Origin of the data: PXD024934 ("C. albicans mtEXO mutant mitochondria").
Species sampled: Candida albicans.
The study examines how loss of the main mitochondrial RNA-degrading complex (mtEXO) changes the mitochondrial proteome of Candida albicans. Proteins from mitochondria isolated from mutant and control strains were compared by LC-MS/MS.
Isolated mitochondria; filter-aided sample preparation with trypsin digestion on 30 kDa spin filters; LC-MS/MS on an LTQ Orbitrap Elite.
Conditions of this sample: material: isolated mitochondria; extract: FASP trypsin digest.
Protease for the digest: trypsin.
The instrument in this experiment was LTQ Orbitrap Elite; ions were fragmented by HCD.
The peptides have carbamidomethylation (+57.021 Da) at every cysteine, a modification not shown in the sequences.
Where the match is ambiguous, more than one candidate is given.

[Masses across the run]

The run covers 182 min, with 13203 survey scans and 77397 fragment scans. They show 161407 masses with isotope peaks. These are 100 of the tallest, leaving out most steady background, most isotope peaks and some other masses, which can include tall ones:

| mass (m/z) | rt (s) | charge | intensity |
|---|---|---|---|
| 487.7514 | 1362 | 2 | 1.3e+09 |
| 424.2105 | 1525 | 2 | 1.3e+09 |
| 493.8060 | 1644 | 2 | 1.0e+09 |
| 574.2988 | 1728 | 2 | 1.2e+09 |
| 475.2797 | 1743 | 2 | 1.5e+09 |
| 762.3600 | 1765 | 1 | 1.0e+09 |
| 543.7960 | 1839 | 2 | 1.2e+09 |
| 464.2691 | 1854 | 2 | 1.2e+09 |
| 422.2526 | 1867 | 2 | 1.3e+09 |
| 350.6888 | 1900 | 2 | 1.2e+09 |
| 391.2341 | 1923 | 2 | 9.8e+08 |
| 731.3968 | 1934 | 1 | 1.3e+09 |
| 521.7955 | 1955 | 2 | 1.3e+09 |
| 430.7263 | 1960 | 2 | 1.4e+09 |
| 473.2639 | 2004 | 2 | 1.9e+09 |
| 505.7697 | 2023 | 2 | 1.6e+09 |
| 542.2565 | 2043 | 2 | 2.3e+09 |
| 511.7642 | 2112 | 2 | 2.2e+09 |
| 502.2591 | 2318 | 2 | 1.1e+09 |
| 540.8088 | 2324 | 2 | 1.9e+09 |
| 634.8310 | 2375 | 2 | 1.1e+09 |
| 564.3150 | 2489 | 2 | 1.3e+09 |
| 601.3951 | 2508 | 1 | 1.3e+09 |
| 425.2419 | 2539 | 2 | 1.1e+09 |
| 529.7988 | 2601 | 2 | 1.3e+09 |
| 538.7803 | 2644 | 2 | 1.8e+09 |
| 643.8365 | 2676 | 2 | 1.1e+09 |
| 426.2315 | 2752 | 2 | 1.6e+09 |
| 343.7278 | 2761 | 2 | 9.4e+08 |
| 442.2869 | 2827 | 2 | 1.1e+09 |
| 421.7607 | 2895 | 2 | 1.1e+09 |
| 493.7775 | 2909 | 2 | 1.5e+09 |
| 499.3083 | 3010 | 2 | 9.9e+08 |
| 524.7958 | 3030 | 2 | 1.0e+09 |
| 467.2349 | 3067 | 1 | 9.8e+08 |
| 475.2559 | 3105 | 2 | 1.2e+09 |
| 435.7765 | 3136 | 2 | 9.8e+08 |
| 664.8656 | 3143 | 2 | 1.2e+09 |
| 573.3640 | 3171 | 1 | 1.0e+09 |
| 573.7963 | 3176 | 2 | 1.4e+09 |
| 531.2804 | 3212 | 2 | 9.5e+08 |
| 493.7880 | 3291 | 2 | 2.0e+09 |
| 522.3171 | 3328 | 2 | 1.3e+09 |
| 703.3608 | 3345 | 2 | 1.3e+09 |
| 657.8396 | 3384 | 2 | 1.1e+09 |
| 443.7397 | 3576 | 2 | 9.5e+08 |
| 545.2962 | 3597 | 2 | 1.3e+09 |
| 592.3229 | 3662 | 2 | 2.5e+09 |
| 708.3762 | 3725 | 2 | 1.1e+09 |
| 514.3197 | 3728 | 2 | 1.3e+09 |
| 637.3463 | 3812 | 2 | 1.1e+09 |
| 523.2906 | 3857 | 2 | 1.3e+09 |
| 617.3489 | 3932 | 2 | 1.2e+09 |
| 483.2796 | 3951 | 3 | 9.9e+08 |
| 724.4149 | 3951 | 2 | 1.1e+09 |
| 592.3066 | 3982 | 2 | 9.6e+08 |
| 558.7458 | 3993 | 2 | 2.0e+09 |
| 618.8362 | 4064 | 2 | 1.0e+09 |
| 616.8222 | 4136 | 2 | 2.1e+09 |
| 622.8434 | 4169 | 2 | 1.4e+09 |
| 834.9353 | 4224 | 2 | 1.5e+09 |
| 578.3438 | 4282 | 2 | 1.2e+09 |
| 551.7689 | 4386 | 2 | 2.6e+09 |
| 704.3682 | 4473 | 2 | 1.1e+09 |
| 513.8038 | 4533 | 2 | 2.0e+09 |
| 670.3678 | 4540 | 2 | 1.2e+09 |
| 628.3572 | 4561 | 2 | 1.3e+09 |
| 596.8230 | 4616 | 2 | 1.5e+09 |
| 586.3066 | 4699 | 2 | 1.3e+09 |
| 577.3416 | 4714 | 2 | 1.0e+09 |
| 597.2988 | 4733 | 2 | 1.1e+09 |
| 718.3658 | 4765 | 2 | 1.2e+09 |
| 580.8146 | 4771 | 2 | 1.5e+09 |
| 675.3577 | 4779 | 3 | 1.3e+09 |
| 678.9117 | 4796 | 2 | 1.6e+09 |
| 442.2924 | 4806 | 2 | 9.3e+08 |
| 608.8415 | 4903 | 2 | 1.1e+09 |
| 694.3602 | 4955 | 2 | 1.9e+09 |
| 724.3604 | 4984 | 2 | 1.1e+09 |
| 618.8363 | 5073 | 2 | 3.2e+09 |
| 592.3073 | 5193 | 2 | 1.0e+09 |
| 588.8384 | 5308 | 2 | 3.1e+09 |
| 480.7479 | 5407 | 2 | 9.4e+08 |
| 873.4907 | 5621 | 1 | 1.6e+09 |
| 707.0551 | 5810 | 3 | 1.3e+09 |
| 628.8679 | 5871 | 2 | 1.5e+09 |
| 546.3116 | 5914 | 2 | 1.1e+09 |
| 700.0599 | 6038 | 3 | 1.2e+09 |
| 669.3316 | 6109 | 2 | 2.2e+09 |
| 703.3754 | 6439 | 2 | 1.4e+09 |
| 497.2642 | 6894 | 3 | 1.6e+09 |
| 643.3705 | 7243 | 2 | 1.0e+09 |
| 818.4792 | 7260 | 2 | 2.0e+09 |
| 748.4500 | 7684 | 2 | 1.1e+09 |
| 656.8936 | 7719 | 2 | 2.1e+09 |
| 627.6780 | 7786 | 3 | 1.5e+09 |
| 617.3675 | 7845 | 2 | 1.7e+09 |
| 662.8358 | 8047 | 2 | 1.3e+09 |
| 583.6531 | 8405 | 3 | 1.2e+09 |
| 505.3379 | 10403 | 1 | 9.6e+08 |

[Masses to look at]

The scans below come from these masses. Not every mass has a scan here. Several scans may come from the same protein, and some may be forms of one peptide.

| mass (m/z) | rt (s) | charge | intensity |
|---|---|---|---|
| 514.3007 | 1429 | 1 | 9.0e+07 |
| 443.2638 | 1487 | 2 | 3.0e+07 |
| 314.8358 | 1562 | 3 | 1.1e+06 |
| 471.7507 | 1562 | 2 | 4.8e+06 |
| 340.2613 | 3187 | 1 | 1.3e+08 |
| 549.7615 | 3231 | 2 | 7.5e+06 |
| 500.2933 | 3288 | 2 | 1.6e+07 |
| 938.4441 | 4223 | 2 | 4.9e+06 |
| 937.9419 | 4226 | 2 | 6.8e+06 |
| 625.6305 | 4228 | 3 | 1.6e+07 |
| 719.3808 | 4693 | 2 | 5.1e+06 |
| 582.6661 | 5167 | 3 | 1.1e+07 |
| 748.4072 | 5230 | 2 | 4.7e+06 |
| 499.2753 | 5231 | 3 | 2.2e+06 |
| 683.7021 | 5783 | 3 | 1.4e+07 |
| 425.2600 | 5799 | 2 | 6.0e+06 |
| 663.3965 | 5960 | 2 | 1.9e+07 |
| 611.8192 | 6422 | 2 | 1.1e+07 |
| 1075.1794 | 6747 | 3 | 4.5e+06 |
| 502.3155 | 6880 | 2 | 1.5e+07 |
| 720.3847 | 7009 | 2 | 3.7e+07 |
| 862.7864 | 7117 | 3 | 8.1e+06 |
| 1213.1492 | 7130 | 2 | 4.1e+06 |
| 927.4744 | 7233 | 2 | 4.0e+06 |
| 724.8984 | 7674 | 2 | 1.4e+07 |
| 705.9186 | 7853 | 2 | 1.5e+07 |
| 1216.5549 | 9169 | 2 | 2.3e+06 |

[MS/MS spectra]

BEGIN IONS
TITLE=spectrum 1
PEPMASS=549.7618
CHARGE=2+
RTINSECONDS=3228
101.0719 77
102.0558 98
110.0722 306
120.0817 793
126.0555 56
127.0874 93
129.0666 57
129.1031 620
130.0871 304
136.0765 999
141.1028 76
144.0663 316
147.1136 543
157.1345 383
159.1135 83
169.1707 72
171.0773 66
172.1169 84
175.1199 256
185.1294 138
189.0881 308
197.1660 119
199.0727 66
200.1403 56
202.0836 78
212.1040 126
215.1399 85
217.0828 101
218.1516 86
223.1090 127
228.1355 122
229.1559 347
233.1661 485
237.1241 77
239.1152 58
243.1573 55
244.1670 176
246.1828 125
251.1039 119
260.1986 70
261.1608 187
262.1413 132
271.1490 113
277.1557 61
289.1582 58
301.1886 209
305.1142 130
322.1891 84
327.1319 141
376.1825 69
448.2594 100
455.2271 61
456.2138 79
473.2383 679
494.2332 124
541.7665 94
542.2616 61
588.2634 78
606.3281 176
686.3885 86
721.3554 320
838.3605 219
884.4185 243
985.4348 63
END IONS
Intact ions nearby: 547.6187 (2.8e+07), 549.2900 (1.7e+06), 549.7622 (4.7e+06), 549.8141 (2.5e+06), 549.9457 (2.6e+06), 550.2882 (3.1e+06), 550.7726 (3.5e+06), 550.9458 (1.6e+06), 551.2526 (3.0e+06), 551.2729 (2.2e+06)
Interpretation: IFSYDPNDK [very strong]
Protein: Inositol hexakisphosphate and diphosphoinositol-pentakisphosphate kinase (FOB64_003654, A0A8H6BY83)
Marked peaks: 147.1136 y1 +K | 262.1413 y2 +D | 376.1825 y3 +N | 473.2383 y4 +P | 237.1241 y4 2+ | 588.2634 y5 +D | 838.3605 y7 +SY | 985.4348 y8 +F | 261.1608 b2 +IF | 129.1031 y1-H2O | 130.0871 y1-NH3 | 455.2271 y4-H2O | 456.2138 y4-NH3 | 233.1661 a2 | 212.1040 internal PN | 223.1090 internal SY-CO | 251.1039 internal SY | 327.1319 internal DPN | 120.0817 Imm-F | 136.0765 Imm-Y

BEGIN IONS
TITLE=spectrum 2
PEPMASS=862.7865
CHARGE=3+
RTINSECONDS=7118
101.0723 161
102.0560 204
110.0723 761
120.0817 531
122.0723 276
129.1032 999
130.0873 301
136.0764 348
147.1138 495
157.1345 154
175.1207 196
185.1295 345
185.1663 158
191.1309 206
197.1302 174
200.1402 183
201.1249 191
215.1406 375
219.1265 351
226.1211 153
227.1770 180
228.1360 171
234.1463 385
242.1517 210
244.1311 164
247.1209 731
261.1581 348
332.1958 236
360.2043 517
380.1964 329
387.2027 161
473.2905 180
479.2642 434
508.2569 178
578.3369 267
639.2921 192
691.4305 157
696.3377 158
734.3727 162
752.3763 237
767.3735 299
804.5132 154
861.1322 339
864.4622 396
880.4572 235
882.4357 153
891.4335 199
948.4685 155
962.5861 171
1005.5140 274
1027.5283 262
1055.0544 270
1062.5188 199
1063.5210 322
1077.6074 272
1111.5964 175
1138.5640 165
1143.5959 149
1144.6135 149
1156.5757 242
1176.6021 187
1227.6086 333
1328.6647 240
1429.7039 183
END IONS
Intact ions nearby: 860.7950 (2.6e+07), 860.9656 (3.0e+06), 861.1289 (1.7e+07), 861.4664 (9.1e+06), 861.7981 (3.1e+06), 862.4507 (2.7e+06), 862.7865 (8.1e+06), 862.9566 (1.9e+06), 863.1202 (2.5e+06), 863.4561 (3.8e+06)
Interpretation: unidentified

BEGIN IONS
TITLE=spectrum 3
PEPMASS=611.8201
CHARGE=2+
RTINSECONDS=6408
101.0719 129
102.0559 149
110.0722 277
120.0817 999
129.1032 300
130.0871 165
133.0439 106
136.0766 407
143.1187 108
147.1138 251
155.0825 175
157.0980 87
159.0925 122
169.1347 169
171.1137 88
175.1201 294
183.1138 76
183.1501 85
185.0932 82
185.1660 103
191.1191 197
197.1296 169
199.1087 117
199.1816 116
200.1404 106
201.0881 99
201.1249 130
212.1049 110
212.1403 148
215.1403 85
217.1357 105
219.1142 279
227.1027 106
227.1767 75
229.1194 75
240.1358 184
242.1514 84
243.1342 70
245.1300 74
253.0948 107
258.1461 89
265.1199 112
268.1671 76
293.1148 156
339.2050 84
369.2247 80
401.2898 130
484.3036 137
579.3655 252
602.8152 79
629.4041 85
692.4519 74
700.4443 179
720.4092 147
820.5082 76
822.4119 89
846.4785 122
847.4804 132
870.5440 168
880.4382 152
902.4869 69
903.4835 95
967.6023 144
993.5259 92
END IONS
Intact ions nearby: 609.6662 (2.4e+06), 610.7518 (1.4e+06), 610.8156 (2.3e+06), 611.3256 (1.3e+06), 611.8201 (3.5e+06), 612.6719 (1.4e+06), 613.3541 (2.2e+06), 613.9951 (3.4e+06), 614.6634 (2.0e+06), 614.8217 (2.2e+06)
Interpretation: QTICGFDLLR [very strong]
Protein: Inositol hexakisphosphate and diphosphoinositol-pentakisphosphate kinase (FOB64_003654, A0A8H6BY83)
Marked peaks: 175.1201 y1 +R | 401.2898 y3 +LL | 720.4092 y6 +GFD | 880.4382 y7 +C | 993.5259 y8 +I | 212.1049 b2-H2O | 101.0719 a1 | 602.8152 p-H2O 2+ | 120.0817 Imm-F | 133.0439 Imm-C(cam)

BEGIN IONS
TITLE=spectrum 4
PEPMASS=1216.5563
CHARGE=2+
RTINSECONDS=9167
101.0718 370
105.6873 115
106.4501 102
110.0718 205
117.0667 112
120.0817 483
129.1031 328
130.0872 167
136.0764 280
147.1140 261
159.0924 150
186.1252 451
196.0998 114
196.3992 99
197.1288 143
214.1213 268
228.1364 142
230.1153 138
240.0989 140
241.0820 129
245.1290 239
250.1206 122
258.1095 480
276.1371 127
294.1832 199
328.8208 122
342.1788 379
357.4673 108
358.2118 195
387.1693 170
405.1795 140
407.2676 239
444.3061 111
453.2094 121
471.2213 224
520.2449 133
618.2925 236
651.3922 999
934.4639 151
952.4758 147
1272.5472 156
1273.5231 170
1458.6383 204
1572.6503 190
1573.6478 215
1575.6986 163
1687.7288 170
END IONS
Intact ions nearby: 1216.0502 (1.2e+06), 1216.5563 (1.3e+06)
Interpretation: NVQEFQINWCCGEDPFLFK as its M+1 isotope [strong]
Protein: Inositol hexakisphosphate and diphosphoinositol-pentakisphosphate kinase (FOB64_003654, A0A8H6BY83)
Marked peaks: 147.1140 y1 +K | 294.1832 y2 +F | 407.2676 y3 +L | 651.3922 y5 +PF | 952.4758 y8 +GED | 1272.5472 y10 +CC | 1458.6383 y11 +W | 214.1213 b2 +NV | 342.1788 b3 +Q | 471.2213 b4 +E | 618.2925 b5 +F | 129.1031 y1-H2O | 130.0872 y1-NH3 | 934.4639 y8-H2O | 453.2094 b4-H2O | 186.1252 a2 | 228.1364 internal VQ | 230.1153 internal QE-CO | 240.0989 internal QE-H2O | 245.1290 internal PF | 258.1095 internal QE | 276.1371 internal FQ | 358.2118 internal PFL | 387.1693 internal QEF-H2O | 405.1795 internal QEF | 101.0718 Imm-Q | 120.0817 Imm-F | 159.0924 Imm-W

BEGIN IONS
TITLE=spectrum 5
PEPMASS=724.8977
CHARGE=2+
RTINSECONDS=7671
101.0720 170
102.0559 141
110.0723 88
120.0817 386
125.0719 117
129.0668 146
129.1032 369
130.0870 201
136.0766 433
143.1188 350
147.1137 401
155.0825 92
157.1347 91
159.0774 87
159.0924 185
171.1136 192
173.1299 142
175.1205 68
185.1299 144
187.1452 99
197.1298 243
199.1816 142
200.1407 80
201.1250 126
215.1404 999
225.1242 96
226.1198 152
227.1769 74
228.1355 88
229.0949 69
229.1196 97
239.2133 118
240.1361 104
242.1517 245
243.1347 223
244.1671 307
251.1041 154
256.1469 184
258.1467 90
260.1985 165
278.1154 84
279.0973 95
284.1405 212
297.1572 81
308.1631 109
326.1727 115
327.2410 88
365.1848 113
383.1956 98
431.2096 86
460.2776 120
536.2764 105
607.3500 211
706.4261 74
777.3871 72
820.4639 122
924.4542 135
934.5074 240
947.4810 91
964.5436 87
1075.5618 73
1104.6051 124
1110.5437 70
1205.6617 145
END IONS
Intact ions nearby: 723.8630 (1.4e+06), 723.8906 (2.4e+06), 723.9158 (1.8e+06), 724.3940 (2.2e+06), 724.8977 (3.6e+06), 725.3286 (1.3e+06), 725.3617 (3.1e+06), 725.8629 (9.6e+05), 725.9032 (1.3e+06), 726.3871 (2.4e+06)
Interpretation: EITGLNNVFAELK as its M+1 isotope [very strong]
Protein: Emp46p (EMP46, A0A1D8PTF1)
Marked peaks: 147.1137 y1 +K | 260.1985 y2 +L | 460.2776 y4 +AE | 607.3500 y5 +F | 706.4261 y6 +V | 820.4639 y7 +N | 934.5074 y8 +N | 1104.6051 y10 +GL | 1205.6617 y11 +T | 243.1347 b2 +EI | 129.1032 y1-H2O | 130.0870 y1-NH3 | 225.1242 b2-H2O | 326.1727 b3-H2O | 383.1956 b4-H2O | 102.0559 a1 | 215.1404 a2 | 120.0817 Imm-F

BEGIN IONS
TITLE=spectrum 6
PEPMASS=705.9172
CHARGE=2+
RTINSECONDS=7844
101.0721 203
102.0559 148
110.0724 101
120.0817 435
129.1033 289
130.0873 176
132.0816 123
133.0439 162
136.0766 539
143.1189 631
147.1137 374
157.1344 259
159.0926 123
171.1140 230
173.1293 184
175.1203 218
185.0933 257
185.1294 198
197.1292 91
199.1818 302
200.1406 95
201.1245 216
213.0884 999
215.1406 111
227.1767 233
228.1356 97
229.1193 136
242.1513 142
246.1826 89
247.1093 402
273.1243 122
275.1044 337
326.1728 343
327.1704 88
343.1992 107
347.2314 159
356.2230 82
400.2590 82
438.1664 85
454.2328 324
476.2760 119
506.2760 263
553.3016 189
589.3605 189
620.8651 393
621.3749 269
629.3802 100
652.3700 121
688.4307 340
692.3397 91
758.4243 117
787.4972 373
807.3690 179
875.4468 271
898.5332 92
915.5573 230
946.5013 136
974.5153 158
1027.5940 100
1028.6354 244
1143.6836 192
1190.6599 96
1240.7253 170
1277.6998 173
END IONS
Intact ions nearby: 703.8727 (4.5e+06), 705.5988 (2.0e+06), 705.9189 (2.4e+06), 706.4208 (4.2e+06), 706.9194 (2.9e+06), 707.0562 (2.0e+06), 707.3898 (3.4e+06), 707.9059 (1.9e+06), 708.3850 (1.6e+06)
Interpretation: AVPDLQVVLETVK [very strong]
Protein: Inositol hexakisphosphate and diphosphoinositol-pentakisphosphate kinase (FOB64_003654, A0A8H6BY83)
Marked peaks: 147.1137 y1 +K | 246.1826 y2 +V | 347.2314 y3 +T | 476.2760 y4 +E | 589.3605 y5 +L | 688.4307 y6 +V | 787.4972 y7 +V | 915.5573 y8 +Q | 1028.6354 y9 +L | 1240.7253 y11 +PD | 620.8651 y11 2+ | 171.1140 b2 +AV | 129.1033 y1-H2O | 130.0873 y1-NH3 | 898.5332 y8-NH3 | 143.1189 a2 | 326.1728 internal PDL | 454.2328 internal PDLQ | 553.3016 internal PDLQV | 652.3700 internal PDLQVV | 101.0721 Imm-Q | 102.0559 Imm-E

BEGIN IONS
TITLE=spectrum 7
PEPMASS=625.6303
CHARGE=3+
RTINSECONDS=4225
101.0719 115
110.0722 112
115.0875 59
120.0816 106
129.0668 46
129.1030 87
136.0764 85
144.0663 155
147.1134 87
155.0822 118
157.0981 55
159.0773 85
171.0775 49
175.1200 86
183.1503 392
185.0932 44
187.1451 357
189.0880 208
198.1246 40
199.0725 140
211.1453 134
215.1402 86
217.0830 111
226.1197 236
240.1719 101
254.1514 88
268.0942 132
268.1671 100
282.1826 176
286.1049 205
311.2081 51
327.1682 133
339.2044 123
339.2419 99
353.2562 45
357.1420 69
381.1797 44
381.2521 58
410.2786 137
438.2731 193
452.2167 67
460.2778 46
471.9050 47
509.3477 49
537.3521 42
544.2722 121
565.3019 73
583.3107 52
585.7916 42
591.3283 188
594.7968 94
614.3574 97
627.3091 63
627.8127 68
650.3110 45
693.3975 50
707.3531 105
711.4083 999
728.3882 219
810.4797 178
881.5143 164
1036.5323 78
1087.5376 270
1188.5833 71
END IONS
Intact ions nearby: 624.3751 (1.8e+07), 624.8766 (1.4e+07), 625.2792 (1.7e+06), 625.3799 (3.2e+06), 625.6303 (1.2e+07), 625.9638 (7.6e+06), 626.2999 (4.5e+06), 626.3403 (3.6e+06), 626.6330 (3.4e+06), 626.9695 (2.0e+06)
Interpretation: DTSASPQTPFDHPTFAR [strong]
Protein: Inositol hexakisphosphate and diphosphoinositol-pentakisphosphate kinase (FOB64_003654, A0A8H6BY83)
Marked peaks: 175.1200 y1 +R | 591.3283 y5 | 728.3882 y6 +H | 1087.5376 y9 +PFD | 544.2722 y9 2+ | 1188.5833 y10 +T | 594.7968 y10 2+ | 707.3531 y12 2+ +PQ | 217.0830 b2 +DT | 585.7916 y10-H2O 2+ | 650.3110 y11-NH3 2+ | 199.0725 b2-H2O | 286.1049 b3-H2O | 357.1420 b4-H2O | 189.0880 a2 | 327.1682 internal PQT | 101.0719 Imm-Q | 110.0722 Imm-H | 120.0816 Imm-F
Likely co-fragmented peptide: VGPIAVPPGEAIK, charge 2, m/z 624.37; its peaks: 147.1134 y1 | 157.0981 b2 | 254.1514 b3 | 438.2731 b5 | 460.2778 y4 | 614.3574 y6 | 711.4083 y7 | 810.4797 y8 | 881.5143 y9

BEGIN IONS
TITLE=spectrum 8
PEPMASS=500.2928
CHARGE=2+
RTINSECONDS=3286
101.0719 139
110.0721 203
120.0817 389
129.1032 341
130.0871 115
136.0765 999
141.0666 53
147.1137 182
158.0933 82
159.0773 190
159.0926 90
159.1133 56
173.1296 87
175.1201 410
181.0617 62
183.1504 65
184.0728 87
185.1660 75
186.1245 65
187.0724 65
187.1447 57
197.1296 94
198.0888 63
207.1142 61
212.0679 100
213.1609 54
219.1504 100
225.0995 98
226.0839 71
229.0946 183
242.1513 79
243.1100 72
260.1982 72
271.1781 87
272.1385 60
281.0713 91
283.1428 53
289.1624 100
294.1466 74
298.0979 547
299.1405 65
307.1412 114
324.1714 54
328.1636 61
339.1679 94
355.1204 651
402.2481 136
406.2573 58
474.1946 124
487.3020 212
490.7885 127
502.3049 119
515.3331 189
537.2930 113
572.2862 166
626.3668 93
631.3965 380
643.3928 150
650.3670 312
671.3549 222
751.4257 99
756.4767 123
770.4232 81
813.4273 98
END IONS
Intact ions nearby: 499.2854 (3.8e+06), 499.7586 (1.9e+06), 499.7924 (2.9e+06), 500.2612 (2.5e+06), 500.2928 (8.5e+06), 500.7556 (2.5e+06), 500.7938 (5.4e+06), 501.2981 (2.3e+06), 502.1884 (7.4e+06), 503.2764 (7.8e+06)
Interpretation: QNLQLLNR as its M+1 isotope [very strong]
Protein: Inositol hexakisphosphate and diphosphoinositol-pentakisphosphate kinase (FOB64_003654, A0A8H6BY83)
Marked peaks: 175.1201 y1 +R | 289.1624 y2 +N | 402.2481 y3 +L | 515.3331 y4 +L | 643.3928 y5 +Q | 756.4767 y6 +L | 243.1100 b2 +QN | 158.0933 y1-NH3 | 272.1385 y2-NH3 | 626.3668 y5-NH3 | 225.0995 b2-H2O | 226.0839 b2-NH3 | 339.1679 b3-NH3 | 101.0719 a1 | 490.7885 p-H2O 2+

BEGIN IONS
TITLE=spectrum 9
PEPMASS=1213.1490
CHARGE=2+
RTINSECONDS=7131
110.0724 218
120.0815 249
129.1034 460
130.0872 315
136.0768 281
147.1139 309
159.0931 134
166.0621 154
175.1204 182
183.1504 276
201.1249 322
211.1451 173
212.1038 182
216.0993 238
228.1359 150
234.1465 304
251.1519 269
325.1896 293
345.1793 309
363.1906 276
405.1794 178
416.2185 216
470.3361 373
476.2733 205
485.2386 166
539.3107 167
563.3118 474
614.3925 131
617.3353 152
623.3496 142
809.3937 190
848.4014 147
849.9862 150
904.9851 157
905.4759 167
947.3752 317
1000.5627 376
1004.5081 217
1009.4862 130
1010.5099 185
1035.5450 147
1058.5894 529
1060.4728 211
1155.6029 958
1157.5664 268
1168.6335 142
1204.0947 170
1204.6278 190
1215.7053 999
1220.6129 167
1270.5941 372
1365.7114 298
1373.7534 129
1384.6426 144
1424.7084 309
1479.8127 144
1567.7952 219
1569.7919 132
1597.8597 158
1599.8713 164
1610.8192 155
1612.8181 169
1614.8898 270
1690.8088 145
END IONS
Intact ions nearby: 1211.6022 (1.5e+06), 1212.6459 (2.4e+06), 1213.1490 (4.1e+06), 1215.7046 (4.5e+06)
Interpretation: ISSQLSPNPHYSLPNLLSIESK as its M+1 isotope [strong]
Protein: Emp46p (EMP46, A0A1D8PTF1)
Marked peaks: 147.1139 y1 +K | 234.1465 y2 +S | 363.1906 y3 +E | 476.2733 y4 +I | 563.3118 y5 +S | 1000.5627 y9 | 1597.8597 y14 | 904.9851 y16 2+ +PN | 201.1249 b2 +IS | 416.2185 b4 +SQ | 1424.7084 b13 | 129.1034 y1-H2O | 130.0872 y1-NH3 | 345.1793 y3-H2O | 809.3937 b15-H2O 2+ | 325.1896 internal LPN | 110.0724 Imm-H | 136.0768 Imm-Y

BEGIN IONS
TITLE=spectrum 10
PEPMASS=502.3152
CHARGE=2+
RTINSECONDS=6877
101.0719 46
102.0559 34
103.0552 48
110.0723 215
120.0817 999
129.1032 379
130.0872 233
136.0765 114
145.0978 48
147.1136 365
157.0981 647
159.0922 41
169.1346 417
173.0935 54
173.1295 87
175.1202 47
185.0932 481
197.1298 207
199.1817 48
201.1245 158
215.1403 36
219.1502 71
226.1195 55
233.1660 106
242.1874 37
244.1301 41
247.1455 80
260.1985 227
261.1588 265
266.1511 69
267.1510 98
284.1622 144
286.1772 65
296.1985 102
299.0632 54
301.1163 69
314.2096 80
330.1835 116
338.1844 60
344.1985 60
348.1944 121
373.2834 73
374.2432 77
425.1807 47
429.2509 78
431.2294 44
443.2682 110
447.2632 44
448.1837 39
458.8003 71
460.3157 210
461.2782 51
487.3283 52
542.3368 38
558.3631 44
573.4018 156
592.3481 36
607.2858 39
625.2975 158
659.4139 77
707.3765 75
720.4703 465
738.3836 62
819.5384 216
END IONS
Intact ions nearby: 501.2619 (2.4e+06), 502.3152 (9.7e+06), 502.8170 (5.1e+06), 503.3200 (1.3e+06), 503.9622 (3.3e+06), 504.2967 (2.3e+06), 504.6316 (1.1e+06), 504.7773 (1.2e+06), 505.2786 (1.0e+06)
Interpretation: SPVFISLLK [very strong]
Protein: Inositol hexakisphosphate and diphosphoinositol-pentakisphosphate kinase (FOB64_003654, A0A8H6BY83)
Marked peaks: 147.1136 y1 +K | 260.1985 y2 +L | 373.2834 y3 +L | 460.3157 y4 +S | 573.4018 y5 +I | 720.4703 y6 +F | 819.5384 y7 +V | 458.8003 y8 2+ +P | 185.0932 b2 +SP | 284.1622 b3 +V | 431.2294 b4 +F | 129.1032 y1-H2O | 130.0872 y1-NH3 | 242.1874 y2-H2O | 266.1511 b3-H2O | 157.0981 a2 | 169.1346 internal PV-CO | 173.1295 internal IS-CO | 197.1298 internal PV | 201.1245 internal IS | 219.1502 internal VF-CO | 247.1455 internal VF | 296.1985 internal ISL-H2O | 314.2096 internal ISL | 330.1835 internal FIS-H2O | 344.1985 internal PVF | 348.1944 internal FIS | 447.2632 internal VFIS | 461.2782 internal FISL | 120.0817 Imm-F

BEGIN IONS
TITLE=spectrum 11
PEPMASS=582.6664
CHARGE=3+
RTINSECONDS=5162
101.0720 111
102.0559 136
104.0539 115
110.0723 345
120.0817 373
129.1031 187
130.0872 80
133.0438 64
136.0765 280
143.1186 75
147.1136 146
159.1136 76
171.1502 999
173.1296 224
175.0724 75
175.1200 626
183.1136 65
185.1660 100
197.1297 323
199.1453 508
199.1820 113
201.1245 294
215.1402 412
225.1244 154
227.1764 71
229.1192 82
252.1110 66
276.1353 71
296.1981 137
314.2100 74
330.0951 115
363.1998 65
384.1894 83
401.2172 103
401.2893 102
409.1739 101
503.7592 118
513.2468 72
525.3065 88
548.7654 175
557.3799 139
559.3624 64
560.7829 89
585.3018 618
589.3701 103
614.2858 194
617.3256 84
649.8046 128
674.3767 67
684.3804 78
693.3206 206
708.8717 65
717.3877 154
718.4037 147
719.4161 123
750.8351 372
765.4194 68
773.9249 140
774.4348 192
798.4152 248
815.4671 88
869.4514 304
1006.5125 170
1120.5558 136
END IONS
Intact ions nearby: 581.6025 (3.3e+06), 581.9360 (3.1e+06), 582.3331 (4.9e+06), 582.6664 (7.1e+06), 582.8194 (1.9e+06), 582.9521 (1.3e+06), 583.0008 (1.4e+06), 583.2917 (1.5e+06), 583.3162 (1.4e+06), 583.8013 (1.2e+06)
Interpretation: VVLSILNHANVPSPER as its M+1 isotope [very strong]
Protein: Inositol hexakisphosphate and diphosphoinositol-pentakisphosphate kinase (FOB64_003654, A0A8H6BY83)
Marked peaks: 175.1200 y1 +R | 401.2172 y3 +PE | 585.3018 y5 +PS | 798.4152 y7 +NV | 869.4514 y8 +A | 1006.5125 y9 +H | 503.7592 y9 2+ | 1120.5558 y10 +N | 560.7829 y10 2+ | 617.3256 y11 2+ +L | 717.3877 y13 2+ +SI | 773.9249 y14 2+ +L | 199.1453 b2 +VV | 384.1894 y3-NH3 | 708.8717 y13-NH3 2+ | 765.4194 y14-NH3 2+ | 171.1502 a2 | 173.1296 internal LS-CO | 183.1136 internal LS-H2O | 197.1297 internal VP | 199.1820 internal IL-CO | 201.1245 internal LS | 227.1764 internal IL | 252.1110 internal NH | 296.1981 internal LSI-H2O | 314.2100 internal LSI | 102.0559 Imm-E | 110.0723 Imm-H

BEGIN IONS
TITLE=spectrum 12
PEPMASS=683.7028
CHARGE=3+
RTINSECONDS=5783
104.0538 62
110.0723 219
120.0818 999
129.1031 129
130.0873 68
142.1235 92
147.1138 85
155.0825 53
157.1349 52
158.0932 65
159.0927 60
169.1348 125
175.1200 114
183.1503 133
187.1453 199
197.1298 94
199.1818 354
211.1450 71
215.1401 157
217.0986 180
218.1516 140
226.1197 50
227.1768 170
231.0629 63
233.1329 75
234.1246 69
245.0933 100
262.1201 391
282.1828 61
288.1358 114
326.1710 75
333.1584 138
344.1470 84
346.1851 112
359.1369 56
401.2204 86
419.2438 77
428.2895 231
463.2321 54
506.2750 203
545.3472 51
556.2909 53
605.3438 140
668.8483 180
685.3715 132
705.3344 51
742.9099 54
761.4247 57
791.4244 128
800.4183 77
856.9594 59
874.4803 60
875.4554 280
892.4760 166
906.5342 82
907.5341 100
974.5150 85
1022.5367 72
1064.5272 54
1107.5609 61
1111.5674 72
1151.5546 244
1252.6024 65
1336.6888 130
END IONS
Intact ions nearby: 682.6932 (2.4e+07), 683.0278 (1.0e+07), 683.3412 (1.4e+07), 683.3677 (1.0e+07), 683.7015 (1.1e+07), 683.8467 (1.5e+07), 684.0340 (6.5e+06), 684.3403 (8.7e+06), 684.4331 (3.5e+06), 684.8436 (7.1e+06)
Interpretation: IIMTGPVPQHVGIIMDGNR as its M+1 isotope [strong]
Protein: Alkyl transferase (RER2, Q5AJZ3)
Marked peaks: 175.1200 y1 +R | 346.1851 y3 +GN | 705.3344 y6 +IMD | 974.5150 y9 +VGI | 1111.5674 y10 +H | 556.2909 y10 2+ | 1336.6888 y12 +PQ | 668.8483 y12 2+ | 227.1768 b2 +II | 158.0932 y1-NH3 | 800.4183 y7-H2O | 199.1818 a2 | 104.0538 Imm-M | 110.0723 Imm-H

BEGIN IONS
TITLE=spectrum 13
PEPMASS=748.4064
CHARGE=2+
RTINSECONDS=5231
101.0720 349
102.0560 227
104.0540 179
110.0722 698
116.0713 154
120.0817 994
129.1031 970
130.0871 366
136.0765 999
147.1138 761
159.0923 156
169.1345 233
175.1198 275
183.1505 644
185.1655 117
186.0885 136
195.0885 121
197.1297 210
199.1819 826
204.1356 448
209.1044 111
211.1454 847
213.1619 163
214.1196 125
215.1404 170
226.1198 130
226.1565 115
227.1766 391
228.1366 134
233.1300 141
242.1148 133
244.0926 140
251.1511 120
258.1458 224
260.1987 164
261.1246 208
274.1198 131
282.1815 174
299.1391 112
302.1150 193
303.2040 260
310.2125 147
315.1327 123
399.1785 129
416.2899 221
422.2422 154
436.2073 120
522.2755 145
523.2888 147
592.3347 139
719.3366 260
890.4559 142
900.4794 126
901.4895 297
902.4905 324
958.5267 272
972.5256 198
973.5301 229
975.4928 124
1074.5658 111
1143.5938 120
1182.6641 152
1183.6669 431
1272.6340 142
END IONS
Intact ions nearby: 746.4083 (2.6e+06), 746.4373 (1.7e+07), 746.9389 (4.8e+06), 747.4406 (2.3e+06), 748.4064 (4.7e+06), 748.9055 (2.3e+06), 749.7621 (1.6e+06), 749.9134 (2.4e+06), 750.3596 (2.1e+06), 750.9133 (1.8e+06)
Interpretation: KPYMINDLVFQK [strong]
Protein: Inositol hexakisphosphate and diphosphoinositol-pentakisphosphate kinase (FOB64_003654, A0A8H6BY83)
Marked peaks: 147.1138 y1 +K | 422.2422 y3 +FQ | 226.1565 b2 +KP | 1074.5658 b9 | 129.1031 y1-H2O | 130.0871 y1-NH3 | 258.1458 y2-NH3 | 101.0720 Imm-Q | 104.0540 Imm-M | 120.0817 Imm-F | 136.0765 Imm-Y

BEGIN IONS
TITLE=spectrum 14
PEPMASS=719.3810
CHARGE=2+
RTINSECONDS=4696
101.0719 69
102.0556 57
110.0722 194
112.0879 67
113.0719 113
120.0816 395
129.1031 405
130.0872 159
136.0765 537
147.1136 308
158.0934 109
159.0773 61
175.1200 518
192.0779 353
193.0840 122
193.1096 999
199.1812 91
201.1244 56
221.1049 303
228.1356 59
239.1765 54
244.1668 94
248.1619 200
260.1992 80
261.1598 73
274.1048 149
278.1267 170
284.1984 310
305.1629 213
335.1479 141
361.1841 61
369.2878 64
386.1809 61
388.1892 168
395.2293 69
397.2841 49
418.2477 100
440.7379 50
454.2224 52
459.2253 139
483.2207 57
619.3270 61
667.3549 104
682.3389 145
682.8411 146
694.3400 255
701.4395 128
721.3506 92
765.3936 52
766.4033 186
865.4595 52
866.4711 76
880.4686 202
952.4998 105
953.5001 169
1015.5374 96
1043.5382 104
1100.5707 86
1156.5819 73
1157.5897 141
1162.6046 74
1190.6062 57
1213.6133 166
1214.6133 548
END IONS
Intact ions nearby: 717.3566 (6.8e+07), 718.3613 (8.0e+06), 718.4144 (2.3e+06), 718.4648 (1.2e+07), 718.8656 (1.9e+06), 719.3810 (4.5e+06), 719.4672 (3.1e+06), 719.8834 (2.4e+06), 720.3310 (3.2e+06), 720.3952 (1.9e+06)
Interpretation: NDRPALVNYFTK [very strong]
Protein: Inositol hexakisphosphate and diphosphoinositol-pentakisphosphate kinase (FOB64_003654, A0A8H6BY83)
Marked peaks: 147.1136 y1 +K | 248.1619 y2 +T | 395.2293 y3 +F | 386.1809 b3 +NDR | 667.3549 b6 +PAL | 880.4686 b8 +VN | 440.7379 b8 2+ | 1043.5382 b9 +Y | 1190.6062 b10 +F | 129.1031 y1-H2O | 130.0872 y1-NH3 | 1015.5374 a9 | 1162.6046 a10 | 284.1984 internal ALV | 112.0879 Imm-R-NH3 | 120.0816 Imm-F | 136.0765 Imm-Y

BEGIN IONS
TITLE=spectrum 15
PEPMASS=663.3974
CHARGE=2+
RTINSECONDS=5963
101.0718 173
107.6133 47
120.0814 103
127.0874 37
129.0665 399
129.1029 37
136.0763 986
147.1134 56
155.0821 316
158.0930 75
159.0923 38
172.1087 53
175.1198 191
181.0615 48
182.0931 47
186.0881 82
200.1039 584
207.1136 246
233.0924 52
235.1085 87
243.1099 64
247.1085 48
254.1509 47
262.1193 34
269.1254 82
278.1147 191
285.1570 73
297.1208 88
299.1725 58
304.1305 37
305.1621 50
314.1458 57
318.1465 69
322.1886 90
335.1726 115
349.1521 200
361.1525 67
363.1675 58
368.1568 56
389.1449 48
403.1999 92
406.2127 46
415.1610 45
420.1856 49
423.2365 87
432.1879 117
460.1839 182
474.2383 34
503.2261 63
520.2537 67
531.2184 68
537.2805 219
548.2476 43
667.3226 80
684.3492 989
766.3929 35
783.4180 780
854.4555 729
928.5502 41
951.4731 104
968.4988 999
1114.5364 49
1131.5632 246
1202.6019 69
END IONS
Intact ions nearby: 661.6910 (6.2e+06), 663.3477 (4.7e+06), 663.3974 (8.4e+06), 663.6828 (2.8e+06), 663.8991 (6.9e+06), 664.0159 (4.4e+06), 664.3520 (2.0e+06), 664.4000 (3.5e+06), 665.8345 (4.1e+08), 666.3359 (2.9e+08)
Interpretation: QAVVDLQNVLVK [strong]
Protein: Emp46p (EMP46, A0A1D8PTF1)
Marked peaks: 147.1134 y1 +K | 928.5502 y8 | 200.1039 b2 +QA | 299.1725 b3 +V | 129.1029 y1-H2O | 182.0931 b2-H2O | 101.0718 a1 | 172.1087 a2

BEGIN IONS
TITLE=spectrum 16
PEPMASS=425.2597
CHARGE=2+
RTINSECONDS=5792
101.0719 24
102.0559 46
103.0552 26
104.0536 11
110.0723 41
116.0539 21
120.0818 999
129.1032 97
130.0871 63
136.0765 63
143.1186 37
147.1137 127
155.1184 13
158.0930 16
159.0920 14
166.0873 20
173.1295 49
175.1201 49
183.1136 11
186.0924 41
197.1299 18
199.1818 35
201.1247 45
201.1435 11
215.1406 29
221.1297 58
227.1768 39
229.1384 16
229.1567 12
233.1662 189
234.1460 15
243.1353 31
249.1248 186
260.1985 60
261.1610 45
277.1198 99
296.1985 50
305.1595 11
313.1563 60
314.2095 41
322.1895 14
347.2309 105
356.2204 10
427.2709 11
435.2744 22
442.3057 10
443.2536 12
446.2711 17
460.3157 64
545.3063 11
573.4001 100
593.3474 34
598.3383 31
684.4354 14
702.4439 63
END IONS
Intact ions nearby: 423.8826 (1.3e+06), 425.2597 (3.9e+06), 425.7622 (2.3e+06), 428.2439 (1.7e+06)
Interpretation: FEILSLK [very strong]
Protein: Emp46p (EMP46, A0A1D8PTF1)
Marked peaks: 147.1137 y1 +K | 260.1985 y2 +L | 347.2309 y3 +S | 460.3157 y4 +L | 573.4001 y5 +I | 702.4439 y6 +E | 277.1198 b2 +FE | 129.1032 y1-H2O | 130.0871 y1-NH3 | 442.3057 y4-H2O | 684.4354 y6-H2O | 249.1248 a2 | 173.1295 internal LS-CO | 183.1136 internal LS-H2O | 199.1818 internal IL-CO | 201.1247 internal LS | 215.1406 internal EI-CO | 227.1768 internal IL | 243.1353 internal EI | 296.1985 internal ILS-H2O | 314.2095 internal ILS | 356.2204 internal EIL | 443.2536 internal EILS | 102.0559 Imm-E | 120.0818 Imm-F

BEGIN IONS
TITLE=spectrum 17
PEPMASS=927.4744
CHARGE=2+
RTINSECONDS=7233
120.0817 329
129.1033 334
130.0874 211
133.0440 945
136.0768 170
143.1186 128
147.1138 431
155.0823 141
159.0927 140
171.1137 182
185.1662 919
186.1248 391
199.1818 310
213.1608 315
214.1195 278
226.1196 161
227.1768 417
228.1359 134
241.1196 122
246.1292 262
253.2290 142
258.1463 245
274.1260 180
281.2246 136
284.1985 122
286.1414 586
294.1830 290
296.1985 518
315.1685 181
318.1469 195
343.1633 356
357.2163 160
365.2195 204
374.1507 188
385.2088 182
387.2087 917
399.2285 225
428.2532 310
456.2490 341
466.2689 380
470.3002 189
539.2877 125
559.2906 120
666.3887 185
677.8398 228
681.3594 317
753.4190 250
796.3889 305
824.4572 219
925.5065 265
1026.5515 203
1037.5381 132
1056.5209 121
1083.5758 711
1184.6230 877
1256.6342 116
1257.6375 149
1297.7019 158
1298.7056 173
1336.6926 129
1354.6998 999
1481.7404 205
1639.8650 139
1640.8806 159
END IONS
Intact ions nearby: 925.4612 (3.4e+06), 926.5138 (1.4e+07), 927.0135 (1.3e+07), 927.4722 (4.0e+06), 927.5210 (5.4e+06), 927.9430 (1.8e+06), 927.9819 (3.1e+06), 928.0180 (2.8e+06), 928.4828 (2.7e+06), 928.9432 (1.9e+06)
Interpretation: not identified

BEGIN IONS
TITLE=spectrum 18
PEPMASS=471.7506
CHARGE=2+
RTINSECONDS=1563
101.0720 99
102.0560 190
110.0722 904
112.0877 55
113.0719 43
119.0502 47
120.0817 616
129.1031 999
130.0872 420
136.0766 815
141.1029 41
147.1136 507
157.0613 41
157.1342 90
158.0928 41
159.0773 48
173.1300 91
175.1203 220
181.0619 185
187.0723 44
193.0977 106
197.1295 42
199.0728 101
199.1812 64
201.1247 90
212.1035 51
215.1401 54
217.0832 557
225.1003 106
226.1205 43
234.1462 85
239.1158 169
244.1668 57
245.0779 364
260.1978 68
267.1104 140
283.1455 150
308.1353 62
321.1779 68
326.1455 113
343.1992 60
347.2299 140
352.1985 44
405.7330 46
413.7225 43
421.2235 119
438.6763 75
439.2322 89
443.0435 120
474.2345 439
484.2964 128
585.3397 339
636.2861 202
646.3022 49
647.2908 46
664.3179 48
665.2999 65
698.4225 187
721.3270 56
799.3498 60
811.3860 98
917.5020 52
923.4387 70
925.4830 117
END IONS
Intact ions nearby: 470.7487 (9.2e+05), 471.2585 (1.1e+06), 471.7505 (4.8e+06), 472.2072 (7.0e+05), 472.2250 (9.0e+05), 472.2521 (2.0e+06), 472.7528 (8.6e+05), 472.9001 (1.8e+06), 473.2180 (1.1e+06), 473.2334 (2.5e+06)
Interpretation: DEITHSIK [very strong]
Protein: Alkyl transferase (RER2, Q5AJZ3)
Marked peaks: 147.1136 y1 +K | 260.1978 y2 +I | 347.2299 y3 +S | 585.3397 y5 +TH | 698.4225 y6 +I | 245.0779 b2 +DE | 129.1031 y1-H2O | 130.0872 y1-NH3 | 217.0832 a2 | 308.1353 internal THS-H2O | 326.1455 internal THS | 352.1985 internal ITH | 439.2322 internal ITHS | 102.0560 Imm-E | 110.0722 Imm-H

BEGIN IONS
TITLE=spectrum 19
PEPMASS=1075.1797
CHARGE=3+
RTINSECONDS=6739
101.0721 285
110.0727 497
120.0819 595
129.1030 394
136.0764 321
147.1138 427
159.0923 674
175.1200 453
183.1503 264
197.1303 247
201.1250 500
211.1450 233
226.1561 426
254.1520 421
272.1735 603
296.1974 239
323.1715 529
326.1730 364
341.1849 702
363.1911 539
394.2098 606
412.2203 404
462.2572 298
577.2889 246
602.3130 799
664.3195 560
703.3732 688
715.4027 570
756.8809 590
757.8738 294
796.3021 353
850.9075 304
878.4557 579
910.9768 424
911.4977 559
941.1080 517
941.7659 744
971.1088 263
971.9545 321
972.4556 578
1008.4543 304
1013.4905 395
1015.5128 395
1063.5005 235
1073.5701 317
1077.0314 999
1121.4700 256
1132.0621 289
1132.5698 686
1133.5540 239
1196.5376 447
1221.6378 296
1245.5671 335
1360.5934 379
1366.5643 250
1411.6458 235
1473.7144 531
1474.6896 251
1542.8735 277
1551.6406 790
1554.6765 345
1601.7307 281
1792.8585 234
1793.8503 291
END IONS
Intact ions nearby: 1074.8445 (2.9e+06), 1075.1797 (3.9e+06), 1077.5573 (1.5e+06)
Interpretation: LSLSPGCHTQDPLDVQLDDDHYIGCIPR as its M+2 isotope [strong]
Protein: Inositol hexakisphosphate and diphosphoinositol-pentakisphosphate kinase (FOB64_003654, A0A8H6BY83)
Marked peaks: 175.1200 y1 +R | 272.1735 y2 +P | 602.3130 y5 +GCI | 715.4027 y6 +I | 878.4557 y7 +Y | 1015.5128 y8 +H | 1245.5671 y10 +DD | 1360.5934 y11 +D | 1601.7307 y13 +QL | 850.9075 y14 2+ +V | 1013.4905 y17 2+ +PLD | 201.1250 b2 +LS | 1196.5376 b11 | 296.1974 b3-H2O | 1063.5005 b10-H2O | 326.1730 internal DPL | 101.0721 Imm-Q | 110.0727 Imm-H | 136.0764 Imm-Y

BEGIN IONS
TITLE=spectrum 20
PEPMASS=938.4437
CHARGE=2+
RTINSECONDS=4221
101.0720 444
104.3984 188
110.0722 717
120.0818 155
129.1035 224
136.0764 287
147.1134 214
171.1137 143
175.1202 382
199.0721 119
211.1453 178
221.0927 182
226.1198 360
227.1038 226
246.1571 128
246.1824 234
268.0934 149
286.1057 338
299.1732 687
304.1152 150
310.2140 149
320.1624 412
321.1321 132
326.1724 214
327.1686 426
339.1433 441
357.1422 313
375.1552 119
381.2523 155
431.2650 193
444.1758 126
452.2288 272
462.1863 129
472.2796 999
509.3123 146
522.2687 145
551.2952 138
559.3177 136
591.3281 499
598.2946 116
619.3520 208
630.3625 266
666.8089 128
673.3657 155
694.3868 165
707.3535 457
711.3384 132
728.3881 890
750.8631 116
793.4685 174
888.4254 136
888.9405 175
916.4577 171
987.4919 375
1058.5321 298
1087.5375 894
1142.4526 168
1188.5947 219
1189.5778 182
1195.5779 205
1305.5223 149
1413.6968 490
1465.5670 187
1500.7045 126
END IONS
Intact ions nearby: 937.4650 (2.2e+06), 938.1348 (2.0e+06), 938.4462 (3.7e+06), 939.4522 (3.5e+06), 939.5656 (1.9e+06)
Interpretation: DTSASPQTPFDHPTFAR as its M+1 isotope [very strong]
Protein: Inositol hexakisphosphate and diphosphoinositol-pentakisphosphate kinase (FOB64_003654, A0A8H6BY83)
Marked peaks: 175.1202 y1 +R | 246.1571 y2 +A | 591.3281 y5 +PTF | 728.3881 y6 +H | 1087.5375 y9 +PFD | 1188.5947 y10 +T | 1413.6968 y12 +PQ | 707.3535 y12 2+ | 750.8631 y13 2+ +S | 304.1152 b3 +DTS | 375.1552 b4 +A | 462.1863 b5 +S | 199.0721 b2-H2O | 286.1057 b3-H2O | 357.1422 b4-H2O | 444.1758 b5-H2O | 320.1624 internal TFA | 327.1686 internal PQT | 101.0720 Imm-Q | 110.0722 Imm-H | 120.0818 Imm-F

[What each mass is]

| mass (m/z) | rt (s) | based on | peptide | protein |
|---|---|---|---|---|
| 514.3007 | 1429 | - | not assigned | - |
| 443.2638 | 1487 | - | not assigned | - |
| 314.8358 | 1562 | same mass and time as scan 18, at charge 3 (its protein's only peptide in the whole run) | DEITHSIK | RER2 (rests on one peptide) |
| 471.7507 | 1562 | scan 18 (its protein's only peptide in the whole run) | DEITHSIK | RER2 (rests on one peptide) |
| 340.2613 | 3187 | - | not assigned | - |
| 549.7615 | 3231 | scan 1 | IFSYDPNDK | Inositol hexakisphosphate and diphosphoinositol-pentakisphosphate kinase (A0A8H6BY83) |
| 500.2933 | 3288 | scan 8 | QNLQLLNR as its M+1 isotope | Inositol hexakisphosphate and diphosphoinositol-pentakisphosphate kinase (A0A8H6BY83) |
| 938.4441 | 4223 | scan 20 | DTSASPQTPFDHPTFAR as its M+1 isotope | Inositol hexakisphosphate and diphosphoinositol-pentakisphosphate kinase (A0A8H6BY83) |
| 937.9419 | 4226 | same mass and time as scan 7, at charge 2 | DTSASPQTPFDHPTFAR | Inositol hexakisphosphate and diphosphoinositol-pentakisphosphate kinase (A0A8H6BY83) |
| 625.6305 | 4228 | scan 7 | DTSASPQTPFDHPTFAR | Inositol hexakisphosphate and diphosphoinositol-pentakisphosphate kinase (A0A8H6BY83) |
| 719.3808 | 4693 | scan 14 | NDRPALVNYFTK | Inositol hexakisphosphate and diphosphoinositol-pentakisphosphate kinase (A0A8H6BY83) |
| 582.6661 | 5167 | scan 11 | VVLSILNHANVPSPER as its M+1 isotope | Inositol hexakisphosphate and diphosphoinositol-pentakisphosphate kinase (A0A8H6BY83) |
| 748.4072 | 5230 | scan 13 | KPYMINDLVFQK | Inositol hexakisphosphate and diphosphoinositol-pentakisphosphate kinase (A0A8H6BY83) |
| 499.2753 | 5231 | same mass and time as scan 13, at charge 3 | KPYMINDLVFQK | Inositol hexakisphosphate and diphosphoinositol-pentakisphosphate kinase (A0A8H6BY83) |
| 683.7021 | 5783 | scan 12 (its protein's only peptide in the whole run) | IIMTGPVPQHVGIIMDGNR as its M+1 isotope | RER2 (rests on one peptide) |
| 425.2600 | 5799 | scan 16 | FEILSLK | EMP46 |
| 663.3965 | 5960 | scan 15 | QAVVDLQNVLVK | EMP46 |
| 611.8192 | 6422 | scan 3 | QTICGFDLLR | Inositol hexakisphosphate and diphosphoinositol-pentakisphosphate kinase (A0A8H6BY83) |
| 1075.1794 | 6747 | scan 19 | LSLSPGCHTQDPLDVQLDDDHYIGCIPR as its M+2 isotope | Inositol hexakisphosphate and diphosphoinositol-pentakisphosphate kinase (A0A8H6BY83) |
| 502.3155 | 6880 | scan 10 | SPVFISLLK | Inositol hexakisphosphate and diphosphoinositol-pentakisphosphate kinase (A0A8H6BY83) |
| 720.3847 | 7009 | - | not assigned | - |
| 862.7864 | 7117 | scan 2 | not assigned | - |
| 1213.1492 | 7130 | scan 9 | ISSQLSPNPHYSLPNLLSIESK as its M+1 isotope | EMP46 |
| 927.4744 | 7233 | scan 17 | not assigned | - |
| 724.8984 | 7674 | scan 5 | EITGLNNVFAELK as its M+1 isotope | EMP46 |
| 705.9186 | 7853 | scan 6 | AVPDLQVVLETVK | Inositol hexakisphosphate and diphosphoinositol-pentakisphosphate kinase (A0A8H6BY83) |
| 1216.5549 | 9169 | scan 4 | NVQEFQINWCCGEDPFLFK as its M+1 isotope | Inositol hexakisphosphate and diphosphoinositol-pentakisphosphate kinase (A0A8H6BY83) |

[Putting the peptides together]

- Scans 1, 3, 4, 6, 7, 8, 10, 11, 13, 14, 19 and 20: 11 peptides of Inositol hexakisphosphate and diphosphoinositol-pentakisphosphate kinase (FOB64_003654, A0A8H6BY83). These scans cover residues 320-331, 338-353, 533-542, 632-640, 650-662, 737-744, 856-874, 916-924, 1000-1016, 1068-1079 and 1135-1162 of its 1203 residues.
- Scans 5, 9, 15 and 16: 4 peptides of Emp46p (EMP46, A0A1D8PTF1). These scans cover residues 22-43, 221-227, 333-345 and 353-364 of its 465 residues.
- Scans 12 and 18: 2 peptides of Alkyl transferase (RER2, Q5AJZ3). These scans cover residues 25-43 and 166-173 of its 328 residues.